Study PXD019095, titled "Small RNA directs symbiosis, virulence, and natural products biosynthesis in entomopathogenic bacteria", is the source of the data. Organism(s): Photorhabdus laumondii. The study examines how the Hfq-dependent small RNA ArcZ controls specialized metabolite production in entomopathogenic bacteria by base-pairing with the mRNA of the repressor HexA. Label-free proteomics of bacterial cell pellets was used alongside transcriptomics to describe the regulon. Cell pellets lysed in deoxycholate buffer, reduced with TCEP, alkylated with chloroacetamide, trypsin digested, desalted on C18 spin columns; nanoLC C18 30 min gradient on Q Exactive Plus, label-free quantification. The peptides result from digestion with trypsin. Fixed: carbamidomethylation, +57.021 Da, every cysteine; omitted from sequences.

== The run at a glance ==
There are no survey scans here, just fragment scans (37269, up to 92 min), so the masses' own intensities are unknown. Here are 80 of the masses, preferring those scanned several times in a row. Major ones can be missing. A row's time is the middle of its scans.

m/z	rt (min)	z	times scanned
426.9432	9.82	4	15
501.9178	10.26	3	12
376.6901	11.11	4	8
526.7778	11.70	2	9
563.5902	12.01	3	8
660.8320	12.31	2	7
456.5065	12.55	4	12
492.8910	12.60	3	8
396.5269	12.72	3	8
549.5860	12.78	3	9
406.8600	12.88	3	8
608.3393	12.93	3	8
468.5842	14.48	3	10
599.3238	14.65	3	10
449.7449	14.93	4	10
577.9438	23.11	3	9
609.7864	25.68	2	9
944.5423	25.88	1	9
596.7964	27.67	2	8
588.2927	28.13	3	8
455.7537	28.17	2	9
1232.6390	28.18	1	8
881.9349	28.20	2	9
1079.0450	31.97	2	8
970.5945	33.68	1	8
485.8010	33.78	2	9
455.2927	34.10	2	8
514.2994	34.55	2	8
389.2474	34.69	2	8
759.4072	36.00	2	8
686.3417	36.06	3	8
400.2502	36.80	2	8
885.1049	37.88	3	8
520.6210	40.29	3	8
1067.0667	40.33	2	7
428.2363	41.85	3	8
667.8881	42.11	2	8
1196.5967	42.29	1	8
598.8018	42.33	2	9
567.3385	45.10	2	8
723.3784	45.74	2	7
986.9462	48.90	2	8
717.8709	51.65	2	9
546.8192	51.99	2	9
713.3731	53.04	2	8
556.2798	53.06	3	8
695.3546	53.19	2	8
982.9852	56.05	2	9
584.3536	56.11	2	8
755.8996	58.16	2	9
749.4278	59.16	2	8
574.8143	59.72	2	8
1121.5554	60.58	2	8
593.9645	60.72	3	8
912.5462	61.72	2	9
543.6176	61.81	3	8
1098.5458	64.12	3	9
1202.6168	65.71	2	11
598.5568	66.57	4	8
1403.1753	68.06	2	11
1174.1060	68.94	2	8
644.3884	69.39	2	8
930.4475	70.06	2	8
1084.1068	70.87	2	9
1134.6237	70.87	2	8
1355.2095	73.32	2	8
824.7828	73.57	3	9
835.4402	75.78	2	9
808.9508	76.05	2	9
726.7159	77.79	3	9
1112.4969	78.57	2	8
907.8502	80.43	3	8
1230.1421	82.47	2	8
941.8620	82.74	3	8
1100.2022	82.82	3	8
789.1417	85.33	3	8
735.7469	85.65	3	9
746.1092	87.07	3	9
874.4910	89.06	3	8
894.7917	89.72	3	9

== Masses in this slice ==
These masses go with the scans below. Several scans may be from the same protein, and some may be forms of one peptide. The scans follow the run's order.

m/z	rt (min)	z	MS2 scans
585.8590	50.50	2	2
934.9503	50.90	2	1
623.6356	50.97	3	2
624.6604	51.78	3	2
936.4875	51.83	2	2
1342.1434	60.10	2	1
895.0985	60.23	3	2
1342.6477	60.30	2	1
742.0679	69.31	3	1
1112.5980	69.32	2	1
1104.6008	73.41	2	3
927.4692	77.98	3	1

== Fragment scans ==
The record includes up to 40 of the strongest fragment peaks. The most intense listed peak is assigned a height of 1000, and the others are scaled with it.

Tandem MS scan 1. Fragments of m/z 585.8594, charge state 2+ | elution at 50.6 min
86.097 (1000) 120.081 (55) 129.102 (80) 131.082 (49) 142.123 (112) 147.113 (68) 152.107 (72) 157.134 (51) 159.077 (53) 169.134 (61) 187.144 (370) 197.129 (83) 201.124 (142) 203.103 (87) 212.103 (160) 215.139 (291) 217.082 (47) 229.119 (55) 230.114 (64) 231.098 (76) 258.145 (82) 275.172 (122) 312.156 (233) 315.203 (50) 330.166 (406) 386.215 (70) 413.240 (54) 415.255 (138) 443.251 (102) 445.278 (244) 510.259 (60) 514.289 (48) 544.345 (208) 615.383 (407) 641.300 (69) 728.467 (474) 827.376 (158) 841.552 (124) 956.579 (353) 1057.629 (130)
Candidate: LTDILAVGLQK, very strong, 99%
Assigned peaks: immonium L/I at 86.097 | y1-H2O at 129.102 | y1 at 147.113 | a2 at 187.144 | b2-H2O at 197.129 | internal DI-CO at 201.124 | b2 at 215.139 | internal TD at 217.082 | internal DI at 229.119 | y2-NH3 at 258.145 | y2 at 275.172 | b3-H2O at 312.156 | b3 at 330.166 | internal DILA at 413.240 | a4 at 415.255 | b4 at 443.251 | y4 at 445.278 | y5 at 544.345 | y6 at 615.383 | y7 at 728.467 | y8 at 841.552 | y9 at 956.579 | y10 at 1057.629
Probable co-eluting peptide: ASAIWMSFEK, 2+, precursor 585.29. Ions: b2 at 159.077 | b3 at 230.114 | y4 at 510.259 | y5 at 641.300 | y6 at 827.376

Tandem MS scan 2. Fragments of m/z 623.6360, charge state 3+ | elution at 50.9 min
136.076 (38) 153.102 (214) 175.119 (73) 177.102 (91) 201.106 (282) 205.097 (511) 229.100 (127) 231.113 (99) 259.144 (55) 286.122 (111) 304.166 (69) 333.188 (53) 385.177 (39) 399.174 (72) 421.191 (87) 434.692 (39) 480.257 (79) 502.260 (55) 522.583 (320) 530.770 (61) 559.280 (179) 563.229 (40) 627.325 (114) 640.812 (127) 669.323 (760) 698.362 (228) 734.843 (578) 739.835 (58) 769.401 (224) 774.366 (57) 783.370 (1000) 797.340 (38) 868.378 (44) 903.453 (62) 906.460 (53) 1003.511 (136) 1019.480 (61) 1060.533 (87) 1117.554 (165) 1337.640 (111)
Candidate: FGVPMGYGGPHAAFFASR, very strong, 99%
Assigned peaks: immonium Y at 136.076 | y1 at 175.119 | a2 at 177.102 | internal PM-CO at 201.106 | b2 at 205.097 | internal PM at 229.100 | internal PMG at 286.122 | b3 at 304.166 | y3 at 333.188 | y4 at 480.257 | y9++ at 502.260 | y15+++ at 522.583 | y10++ at 530.770 | y11++ at 559.280 | internal PMGYGG at 563.229 | y5 at 627.325 | y12++ at 640.812 | y13++ at 669.323 | y6 at 698.362 | y14++ at 734.843 | y7 at 769.401 | y15-H2O++ at 774.366 | y15++ at 783.370 | y8 at 906.460 | y9 at 1003.511 | y10 at 1060.533 | y11 at 1117.554 | y13 at 1337.640

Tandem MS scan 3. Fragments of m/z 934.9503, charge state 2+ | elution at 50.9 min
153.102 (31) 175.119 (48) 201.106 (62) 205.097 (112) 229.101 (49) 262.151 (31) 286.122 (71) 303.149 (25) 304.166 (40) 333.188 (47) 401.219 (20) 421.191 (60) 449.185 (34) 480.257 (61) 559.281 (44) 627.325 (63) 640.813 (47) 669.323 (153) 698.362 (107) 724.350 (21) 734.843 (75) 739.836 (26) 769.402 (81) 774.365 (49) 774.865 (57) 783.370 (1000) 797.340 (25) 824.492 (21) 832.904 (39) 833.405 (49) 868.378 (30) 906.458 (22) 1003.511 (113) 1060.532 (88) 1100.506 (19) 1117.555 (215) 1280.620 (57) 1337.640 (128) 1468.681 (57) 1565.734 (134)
The same neutral mass as scan 2, in a different charge state and at about the same time. The peaks in common include that scan's y10, y11, y11++, y12++, y13, y13++, y14++ and y15++.
Candidate: FGVPMGYGGPHAAFFASR, very strong, 99%
Assigned peaks: y1 at 175.119 | internal PM-CO at 201.106 | b2 at 205.097 | internal PM at 229.101 | y2 at 262.151 | internal PMG at 286.122 | b3 at 304.166 | y3 at 333.188 | b4 at 401.219 | internal PMGY at 449.185 | y4 at 480.257 | y11++ at 559.281 | y5 at 627.325 | y12++ at 640.813 | y13++ at 669.323 | y6 at 698.362 | y14++ at 734.843 | y7 at 769.402 | y15-H2O++ at 774.365 | y15-NH3++ at 774.865 | y15++ at 783.370 | y16++ at 832.904 | y16++ 13C at 833.405 | y8 at 906.458 | y9 at 1003.511 | y10 at 1060.532 | b11 at 1100.506 | y11 at 1117.555 | y12 at 1280.620 | y13 at 1337.640 | y14 at 1468.681 | y15 at 1565.734

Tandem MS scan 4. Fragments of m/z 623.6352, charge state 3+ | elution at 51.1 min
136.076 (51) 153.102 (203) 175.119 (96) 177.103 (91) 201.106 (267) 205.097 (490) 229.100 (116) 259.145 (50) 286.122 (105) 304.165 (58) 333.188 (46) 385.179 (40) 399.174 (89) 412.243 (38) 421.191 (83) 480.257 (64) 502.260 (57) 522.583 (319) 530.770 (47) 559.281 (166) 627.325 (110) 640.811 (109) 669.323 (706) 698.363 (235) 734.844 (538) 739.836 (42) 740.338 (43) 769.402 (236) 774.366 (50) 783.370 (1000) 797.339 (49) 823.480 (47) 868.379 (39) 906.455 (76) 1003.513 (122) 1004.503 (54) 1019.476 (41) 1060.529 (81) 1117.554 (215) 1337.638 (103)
Same neutral mass as scan 3, at another charge and at about the same time. Recurring here: scan 3's y10, y11, y11++, y12++, y13, y13++, y14++ and y15++.
Candidate: FGVPMGYGGPHAAFFASR, very strong, 99%
Assigned peaks: immonium Y at 136.076 | y1 at 175.119 | a2 at 177.103 | internal PM-CO at 201.106 | b2 at 205.097 | internal PM at 229.100 | internal PMG at 286.122 | b3 at 304.165 | y3 at 333.188 | y4 at 480.257 | y9++ at 502.260 | y15+++ at 522.583 | y10++ at 530.770 | y11++ at 559.281 | y5 at 627.325 | y12++ at 640.811 | y13++ at 669.323 | y6 at 698.363 | y14++ at 734.844 | y7 at 769.402 | y15-H2O++ at 774.366 | y15++ at 783.370 | y8 at 906.455 | y9 at 1003.513 | y9 13C at 1004.503 | y10 at 1060.529 | y11 at 1117.554 | y13 at 1337.638

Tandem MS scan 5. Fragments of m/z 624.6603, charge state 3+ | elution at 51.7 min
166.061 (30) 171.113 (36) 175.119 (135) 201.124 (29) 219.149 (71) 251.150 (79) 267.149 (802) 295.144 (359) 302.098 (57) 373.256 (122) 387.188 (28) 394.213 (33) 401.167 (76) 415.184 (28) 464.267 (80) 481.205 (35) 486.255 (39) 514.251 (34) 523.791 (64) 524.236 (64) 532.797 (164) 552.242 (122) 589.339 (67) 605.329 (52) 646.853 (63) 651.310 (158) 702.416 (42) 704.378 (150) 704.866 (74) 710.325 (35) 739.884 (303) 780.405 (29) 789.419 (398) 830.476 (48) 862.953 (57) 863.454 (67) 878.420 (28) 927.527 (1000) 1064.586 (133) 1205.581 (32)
Candidate: FFVADDIHPQTLDVVR, very strong, 99%
Assigned peaks: internal VA at 171.113 | y1 at 175.119 | internal IH at 251.150 | a2 at 267.149 | b2 at 295.144 | internal ADD at 302.098 | y3 at 373.256 | b3 at 394.213 | internal VADD at 401.167 | internal ADDI at 415.184 | y8++ at 464.267 | internal DDIH at 481.205 | y9-H2O++ at 523.791 | y9++ at 532.797 | y10++ at 589.339 | y11++ at 646.853 | y6 at 702.416 | y13++ at 739.884 | y14++ at 789.419 | y7 at 830.476 | y15++ at 862.953 | y15++ 13C at 863.454 | y8 at 927.527 | y9 at 1064.586

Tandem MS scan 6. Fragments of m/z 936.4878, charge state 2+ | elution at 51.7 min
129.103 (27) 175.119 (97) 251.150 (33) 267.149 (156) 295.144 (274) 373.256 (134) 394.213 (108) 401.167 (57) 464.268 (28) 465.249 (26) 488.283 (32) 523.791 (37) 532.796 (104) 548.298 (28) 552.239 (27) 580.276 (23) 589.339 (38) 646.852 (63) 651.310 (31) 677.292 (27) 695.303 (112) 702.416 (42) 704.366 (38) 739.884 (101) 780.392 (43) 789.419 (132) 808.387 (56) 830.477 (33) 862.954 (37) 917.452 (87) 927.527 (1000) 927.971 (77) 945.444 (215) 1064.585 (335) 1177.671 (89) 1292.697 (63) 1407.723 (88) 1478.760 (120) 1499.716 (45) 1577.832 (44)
The same neutral mass as scan 5, at another charge and at about the same time. Recurring here: that scan's y8++, y9, y9++, y10++, y11++, y13++, y14++ and y15++.
Candidate: FFVADDIHPQTLDVVR, very strong, 99%
Assigned peaks: y1 at 175.119 | internal IH at 251.150 | a2 at 267.149 | b2 at 295.144 | y3 at 373.256 | b3 at 394.213 | internal VADD at 401.167 | y8++ at 464.268 | b4 at 465.249 | y4 at 488.283 | y9-H2O++ at 523.791 | y9++ at 532.796 | b5 at 580.276 | y10++ at 589.339 | y11++ at 646.852 | b6-H2O at 677.292 | b6 at 695.303 | y6 at 702.416 | y12++ at 704.366 | y13++ at 739.884 | a7 at 780.392 | y14++ at 789.419 | b7 at 808.387 | y7 at 830.477 | y15++ at 862.954 | a8 at 917.452 | y8 at 927.527 | precursor-NH3++ at 927.971 | b8 at 945.444 | y9 at 1064.585 | y10 at 1177.671 | y11 at 1292.697 | y12 at 1407.723 | y13 at 1478.760 | b13 at 1499.716 | y14 at 1577.832

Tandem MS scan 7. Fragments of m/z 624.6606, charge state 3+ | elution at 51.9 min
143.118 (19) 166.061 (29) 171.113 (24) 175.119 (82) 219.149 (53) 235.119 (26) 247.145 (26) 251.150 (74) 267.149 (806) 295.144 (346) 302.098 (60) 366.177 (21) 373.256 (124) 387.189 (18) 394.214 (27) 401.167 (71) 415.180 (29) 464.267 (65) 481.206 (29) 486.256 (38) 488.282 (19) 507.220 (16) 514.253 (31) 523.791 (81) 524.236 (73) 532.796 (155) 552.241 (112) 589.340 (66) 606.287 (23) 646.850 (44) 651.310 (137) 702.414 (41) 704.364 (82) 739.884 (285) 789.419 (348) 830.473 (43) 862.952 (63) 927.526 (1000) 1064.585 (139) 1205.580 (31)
Same precursor as scan 5 and at about the same time. Recurring here: that scan's y8++, y9, y9++, y10++, y11++, y13++, y14++ and y15++.
Candidate: FFVADDIHPQTLDVVR, very strong, 99%
Assigned peaks: internal VA-CO at 143.118 | internal VA at 171.113 | y1 at 175.119 | internal FV-CO at 219.149 | internal HP at 235.119 | internal FV at 247.145 | internal IH at 251.150 | a2 at 267.149 | b2 at 295.144 | internal ADD at 302.098 | internal DIH at 366.177 | y3 at 373.256 | b3 at 394.214 | internal VADD at 401.167 | internal ADDI at 415.180 | y8++ at 464.267 | internal DDIH at 481.206 | y4 at 488.282 | y9-H2O++ at 523.791 | y9++ at 532.796 | y10++ at 589.340 | y11++ at 646.850 | y6 at 702.414 | y12++ at 704.364 | y13++ at 739.884 | y14++ at 789.419 | y7 at 830.473 | y15++ at 862.952 | y8 at 927.526 | y9 at 1064.585

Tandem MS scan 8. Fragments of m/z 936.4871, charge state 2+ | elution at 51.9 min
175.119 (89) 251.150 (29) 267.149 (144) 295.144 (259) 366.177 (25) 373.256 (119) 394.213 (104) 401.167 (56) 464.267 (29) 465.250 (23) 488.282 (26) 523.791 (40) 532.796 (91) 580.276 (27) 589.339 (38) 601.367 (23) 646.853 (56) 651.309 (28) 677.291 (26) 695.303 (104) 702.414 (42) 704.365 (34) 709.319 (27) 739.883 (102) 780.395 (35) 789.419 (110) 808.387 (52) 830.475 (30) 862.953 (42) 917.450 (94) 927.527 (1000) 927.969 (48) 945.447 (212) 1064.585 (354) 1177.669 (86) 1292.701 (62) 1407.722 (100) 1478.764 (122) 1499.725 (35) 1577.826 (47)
The same neutral mass as scan 7, in a different charge state and at about the same time. Recurring here: scan 7's y9, y9++, y10++, y11++, y12++, y13++, y14++ and y15++.
Candidate: FFVADDIHPQTLDVVR, very strong, 99%
Assigned peaks: y1 at 175.119 | internal IH at 251.150 | a2 at 267.149 | b2 at 295.144 | internal DIH at 366.177 | y3 at 373.256 | b3 at 394.213 | internal VADD at 401.167 | y8++ at 464.267 | b4 at 465.250 | y4 at 488.282 | y9-H2O++ at 523.791 | y9++ at 532.796 | b5 at 580.276 | y10++ at 589.339 | y5 at 601.367 | y11++ at 646.853 | b6-H2O at 677.291 | b6 at 695.303 | y6 at 702.414 | y12++ at 704.365 | y13++ at 739.883 | a7 at 780.395 | y14++ at 789.419 | b7 at 808.387 | y7 at 830.475 | y15++ at 862.953 | a8 at 917.450 | y8 at 927.527 | precursor-NH3++ at 927.969 | b8 at 945.447 | y9 at 1064.585 | y10 at 1177.669 | y11 at 1292.701 | y12 at 1407.722 | y13 at 1478.764 | b13 at 1499.725 | y14 at 1577.826

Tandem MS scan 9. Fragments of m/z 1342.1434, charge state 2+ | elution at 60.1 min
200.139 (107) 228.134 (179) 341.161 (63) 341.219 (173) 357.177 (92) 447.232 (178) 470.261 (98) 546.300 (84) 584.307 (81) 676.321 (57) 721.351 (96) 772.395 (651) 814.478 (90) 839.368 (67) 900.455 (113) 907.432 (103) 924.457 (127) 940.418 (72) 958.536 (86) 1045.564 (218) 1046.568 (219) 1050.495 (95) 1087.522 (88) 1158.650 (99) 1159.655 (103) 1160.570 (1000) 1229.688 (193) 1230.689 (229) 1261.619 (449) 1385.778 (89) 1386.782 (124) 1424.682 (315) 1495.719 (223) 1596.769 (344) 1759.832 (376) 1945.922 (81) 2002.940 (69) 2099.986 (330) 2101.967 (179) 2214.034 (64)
Candidate: NLLENPGWYTAYTPYQPEVSQGR, very strong, 99%
Assigned peaks: a2 at 200.139 | b2 at 228.134 | internal PGW at 341.161 | b3 at 341.219 | internal LEN at 357.177 | y4 at 447.232 | b4 at 470.261 | y5 at 546.300 | b5 at 584.307 | b7-NH3 at 721.351 | y7 at 772.395 | y8 at 900.455 | b8-NH3 at 907.432 | b8 at 924.457 | y18++ at 1050.495 | b9 at 1087.522 | y10 at 1160.570 | y11 at 1261.619 | y12 at 1424.682 | y13 at 1495.719 | y14 at 1596.769 | y15 at 1759.832 | y16 at 1945.922 | y17 at 2002.940 | y18 at 2099.986 | y19 at 2214.034

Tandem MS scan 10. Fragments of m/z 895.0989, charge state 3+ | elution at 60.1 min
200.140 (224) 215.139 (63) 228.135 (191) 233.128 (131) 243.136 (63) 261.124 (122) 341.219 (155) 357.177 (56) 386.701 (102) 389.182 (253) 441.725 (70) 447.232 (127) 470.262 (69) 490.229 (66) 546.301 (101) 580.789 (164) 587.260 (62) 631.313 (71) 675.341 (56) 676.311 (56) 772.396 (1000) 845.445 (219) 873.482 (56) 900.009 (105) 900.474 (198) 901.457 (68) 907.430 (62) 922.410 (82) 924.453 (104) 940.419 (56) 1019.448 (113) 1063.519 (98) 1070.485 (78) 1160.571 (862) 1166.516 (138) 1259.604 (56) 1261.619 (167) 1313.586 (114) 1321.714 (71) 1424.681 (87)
The same neutral mass as scan 9, in a different charge state and at about the same time. The peaks in common include scan 9's b4, b8, y4, y5, y7, y10, y11 and y12.
Candidate: NLLENPGWYTAYTPYQPEVSQGR, very strong, 99%
Assigned peaks: a2 at 200.140 | internal LE-CO at 215.139 | b2 at 228.135 | internal PY-CO at 233.128 | internal LE at 243.136 | internal PY at 261.124 | b3 at 341.219 | internal LEN at 357.177 | y7++ at 386.701 | internal PYQ at 389.182 | y8-H2O++ at 441.725 | y4 at 447.232 | b4 at 470.262 | internal TPYQ at 490.229 | y5 at 546.301 | y10++ at 580.789 | y11++ at 631.313 | y6 at 675.341 | internal PGWYTA at 676.311 | y7 at 772.396 | b8-NH3 at 907.430 | b8 at 924.453 | y9 at 1063.519 | y10 at 1160.571 | b11 at 1259.604 | y11 at 1261.619 | y12 at 1424.681

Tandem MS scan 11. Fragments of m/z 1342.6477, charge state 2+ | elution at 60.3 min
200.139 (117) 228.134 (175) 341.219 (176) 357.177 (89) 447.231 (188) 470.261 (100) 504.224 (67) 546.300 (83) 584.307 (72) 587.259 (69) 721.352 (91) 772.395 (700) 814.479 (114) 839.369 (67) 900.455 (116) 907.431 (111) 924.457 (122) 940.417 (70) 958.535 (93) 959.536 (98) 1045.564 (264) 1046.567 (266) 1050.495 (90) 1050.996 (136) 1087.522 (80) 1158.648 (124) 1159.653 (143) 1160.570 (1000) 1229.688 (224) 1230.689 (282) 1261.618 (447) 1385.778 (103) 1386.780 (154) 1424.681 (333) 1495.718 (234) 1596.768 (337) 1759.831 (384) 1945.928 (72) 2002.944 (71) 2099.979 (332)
Candidate: NLLENPGWYTAYTPYQPEVSQGR selected as M+1, very strong, 99%
Assigned peaks: a2 at 200.139 | b2 at 228.134 | b3 at 341.219 | internal LEN at 357.177 | y4 at 447.231 | b4 at 470.261 | internal PGWY at 504.224 | y5 at 546.300 | b5 at 584.307 | b7-NH3 at 721.352 | y7 at 772.395 | y8 at 900.455 | b8-NH3 at 907.431 | b8 at 924.457 | y18++ at 1050.495 | y18++ 13C at 1050.996 | b9 at 1087.522 | y10 at 1160.570 | y11 at 1261.618 | y12 at 1424.681 | y13 at 1495.718 | y14 at 1596.768 | y15 at 1759.831 | y17 at 2002.944 | y18 at 2099.979

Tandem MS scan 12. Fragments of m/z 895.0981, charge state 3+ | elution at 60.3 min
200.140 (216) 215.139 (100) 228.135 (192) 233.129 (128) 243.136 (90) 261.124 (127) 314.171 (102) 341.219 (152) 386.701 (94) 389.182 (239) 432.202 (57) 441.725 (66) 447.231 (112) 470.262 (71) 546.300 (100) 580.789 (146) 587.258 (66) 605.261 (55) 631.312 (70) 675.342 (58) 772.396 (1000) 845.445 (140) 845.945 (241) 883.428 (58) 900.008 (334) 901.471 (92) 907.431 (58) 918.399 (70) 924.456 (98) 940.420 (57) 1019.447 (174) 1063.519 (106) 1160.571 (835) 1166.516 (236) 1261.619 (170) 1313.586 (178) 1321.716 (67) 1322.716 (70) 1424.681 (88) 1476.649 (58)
Same neutral mass as scan 9, at another charge and at about the same time. The peaks in common include scan 9's b4, b8, y4, y5, y7, y10, y11 and y12.
Candidate: NLLENPGWYTAYTPYQPEVSQGR, very strong, 99%
Assigned peaks: a2 at 200.140 | internal LE-CO at 215.139 | b2 at 228.135 | internal PY-CO at 233.129 | internal LE at 243.136 | internal PY at 261.124 | b3 at 341.219 | y7++ at 386.701 | internal PYQ at 389.182 | y8-H2O++ at 441.725 | y4 at 447.231 | b4 at 470.262 | y5 at 546.300 | y10++ at 580.789 | y11++ at 631.312 | y6 at 675.342 | y7 at 772.396 | y8-NH3 at 883.428 | b8-NH3 at 907.431 | b8 at 924.456 | y9 at 1063.519 | y10 at 1160.571 | y11 at 1261.619 | y12 at 1424.681

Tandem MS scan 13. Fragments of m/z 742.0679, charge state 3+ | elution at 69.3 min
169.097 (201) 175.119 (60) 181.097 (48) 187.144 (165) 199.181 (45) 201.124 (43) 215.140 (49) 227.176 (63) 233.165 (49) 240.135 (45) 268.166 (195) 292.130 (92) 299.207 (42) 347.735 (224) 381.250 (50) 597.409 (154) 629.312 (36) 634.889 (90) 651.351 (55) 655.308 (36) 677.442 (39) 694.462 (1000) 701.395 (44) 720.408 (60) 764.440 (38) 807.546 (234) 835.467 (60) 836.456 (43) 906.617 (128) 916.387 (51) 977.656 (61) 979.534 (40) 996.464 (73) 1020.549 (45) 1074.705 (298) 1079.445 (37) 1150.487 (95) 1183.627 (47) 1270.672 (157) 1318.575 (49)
Candidate: YQSYIGM(ox)GYAPAVLPPVILR, very strong, 99%
Assigned peaks: internal AP at 169.097 | y1 at 175.119 | internal IL-CO at 199.181 | internal IL at 227.176 | internal APA at 240.135 | internal PAV at 268.166 | b2 at 292.130 | y5++ at 299.207 | y6++ at 347.735 | internal PAVL at 381.250 | y5 at 597.409 | b5 at 655.308 | y6-NH3 at 677.442 | y6 at 694.462 | y7 at 807.546 | y8 at 906.617 | b8 at 916.387 | y9 at 977.656 | y10 at 1074.705 | b9 at 1079.445 | b10 at 1150.487 | b12 at 1318.575

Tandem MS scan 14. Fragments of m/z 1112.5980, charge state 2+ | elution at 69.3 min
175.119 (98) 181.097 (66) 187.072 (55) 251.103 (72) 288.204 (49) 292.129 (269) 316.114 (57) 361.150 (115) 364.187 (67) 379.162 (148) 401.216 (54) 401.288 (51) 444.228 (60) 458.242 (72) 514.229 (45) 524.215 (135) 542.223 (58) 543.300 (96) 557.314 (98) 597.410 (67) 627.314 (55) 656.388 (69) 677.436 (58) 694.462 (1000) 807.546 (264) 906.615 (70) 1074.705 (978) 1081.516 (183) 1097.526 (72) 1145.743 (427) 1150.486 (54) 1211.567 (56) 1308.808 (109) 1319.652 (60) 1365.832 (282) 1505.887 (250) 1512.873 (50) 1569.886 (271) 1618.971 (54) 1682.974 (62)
The same neutral mass as scan 13, in a different charge state and at about the same time. Recurring here: that scan's b2, b10, y1, y5, y6, y7, y8 and y10.
Candidate: YQSYIGM(ox)GYAPAVLPPVILR, very strong, 99%
Assigned peaks: y1 at 175.119 | internal SY at 251.103 | y2 at 288.204 | b2 at 292.129 | b3-H2O at 361.150 | internal SYI at 364.187 | b3 at 379.162 | y3 at 401.288 | a4 at 514.229 | b4-H2O at 524.215 | b4 at 542.223 | y5 at 597.410 | y6-NH3 at 677.436 | y6 at 694.462 | y7 at 807.546 | y8 at 906.615 | y10 at 1074.705 | y11 at 1145.743 | b10 at 1150.486 | y12 at 1308.808 | y13 at 1365.832 | y15-CH4SO at 1505.887 | y14 at 1512.873 | y15 at 1569.886 | y16-CH4SO at 1618.971 | y16 at 1682.974

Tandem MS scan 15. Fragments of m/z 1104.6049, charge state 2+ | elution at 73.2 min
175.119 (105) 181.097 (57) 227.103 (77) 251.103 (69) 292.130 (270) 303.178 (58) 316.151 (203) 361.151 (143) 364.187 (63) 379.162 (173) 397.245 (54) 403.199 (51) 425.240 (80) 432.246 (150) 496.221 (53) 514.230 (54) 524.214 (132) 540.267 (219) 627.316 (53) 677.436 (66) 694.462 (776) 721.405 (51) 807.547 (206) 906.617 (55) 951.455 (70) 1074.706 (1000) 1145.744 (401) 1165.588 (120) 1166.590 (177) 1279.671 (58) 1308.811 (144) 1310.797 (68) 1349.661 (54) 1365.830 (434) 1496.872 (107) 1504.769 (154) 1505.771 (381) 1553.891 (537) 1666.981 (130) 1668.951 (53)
Against scan 14, this peptide measures about 15.99 Da lighter. Recurring here: scan 14's y1, y6, y7, y8, y10, y11, y12 and y13. Shifted by that mass: scan 14's y14 to 1496.872, y15 to 1553.891, y16 to 1666.981.
Candidate: YQSYIGMGYAPAVLPPVILR, very strong, 99%
Assigned peaks: y1 at 175.119 | internal SY at 251.103 | b2 at 292.130 | b3-H2O at 361.151 | internal SYI at 364.187 | b3 at 379.162 | internal YAPA at 403.199 | b4-H2O at 524.214 | y6-NH3 at 677.436 | y6 at 694.462 | y7 at 807.547 | y8 at 906.617 | y10 at 1074.706 | y11 at 1145.744 | y12 at 1308.811 | y13 at 1365.830 | y14 at 1496.872 | y15 at 1553.891 | y16 at 1666.981

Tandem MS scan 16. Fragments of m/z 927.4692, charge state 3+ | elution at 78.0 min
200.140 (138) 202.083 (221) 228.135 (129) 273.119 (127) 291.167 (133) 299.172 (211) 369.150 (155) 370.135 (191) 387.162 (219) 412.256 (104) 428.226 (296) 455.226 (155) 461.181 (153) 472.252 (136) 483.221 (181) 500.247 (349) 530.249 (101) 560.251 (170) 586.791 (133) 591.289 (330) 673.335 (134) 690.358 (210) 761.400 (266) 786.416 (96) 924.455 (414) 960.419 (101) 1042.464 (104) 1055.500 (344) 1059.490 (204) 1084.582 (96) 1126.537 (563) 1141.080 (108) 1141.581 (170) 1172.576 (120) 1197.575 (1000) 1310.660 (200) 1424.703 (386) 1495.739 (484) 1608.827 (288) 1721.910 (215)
Candidate: ANSNICTAQVLLANIAAMYAVYHGSK, very strong, 99%
Assigned peaks: internal NI-CO at 200.140 | internal NS at 202.083 | internal NI at 228.135 | b3 at 273.119 | y3 at 291.167 | internal AQV at 299.172 | b4-H2O at 369.150 | b4-NH3 at 370.135 | b4 at 387.162 | internal AQVL at 412.256 | y4 at 428.226 | internal CTAQ at 461.181 | a5 at 472.252 | b5-NH3 at 483.221 | b5 at 500.247 | y5 at 591.289 | y6-NH3 at 673.335 | y6 at 690.358 | y7 at 761.400 | y8 at 924.455 | b9 at 960.419 | b10-NH3 at 1042.464 | y9 at 1055.500 | b10 at 1059.490 | y10 at 1126.537 | y21++ at 1141.080 | y21++ 13C at 1141.581 | b11 at 1172.576 | y11 at 1197.575 | y12 at 1310.660 | y13 at 1424.703 | y14 at 1495.739 | y15 at 1608.827 | y16 at 1721.910

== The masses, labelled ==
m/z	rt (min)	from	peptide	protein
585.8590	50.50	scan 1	LTDILAVGLQK	gcvP
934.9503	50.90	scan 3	FGVPMGYGGPHAAFFASR	gcvP
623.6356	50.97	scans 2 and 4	FGVPMGYGGPHAAFFASR	gcvP
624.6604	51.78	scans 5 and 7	FFVADDIHPQTLDVVR	gcvP
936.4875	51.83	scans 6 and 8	FFVADDIHPQTLDVVR	gcvP
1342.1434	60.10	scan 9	NLLENPGWYTAYTPYQPEVSQGR	gcvP
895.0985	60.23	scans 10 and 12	NLLENPGWYTAYTPYQPEVSQGR	gcvP
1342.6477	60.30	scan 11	NLLENPGWYTAYTPYQPEVSQGR selected as M+1	gcvP
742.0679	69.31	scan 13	YQSYIGM(ox)GYAPAVLPPVILR	gcvP
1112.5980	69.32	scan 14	YQSYIGM(ox)GYAPAVLPPVILR	gcvP
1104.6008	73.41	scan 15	YQSYIGMGYAPAVLPPVILR	gcvP
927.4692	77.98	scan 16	ANSNICTAQVLLANIAAMYAVYHGSK	gcvP

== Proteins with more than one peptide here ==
- Scans 1, 2, 3, 4, 5, 6, 7, 8, 9, 10, 11, 12, 13, 14, 15 and 16: 6 peptides of Glycine dehydrogenase (decarboxylating) (gcvP, Q7N199). These scans cover residues 81-123, 173-188, 273-290, 330-355 and 367-377 of its 958 residues.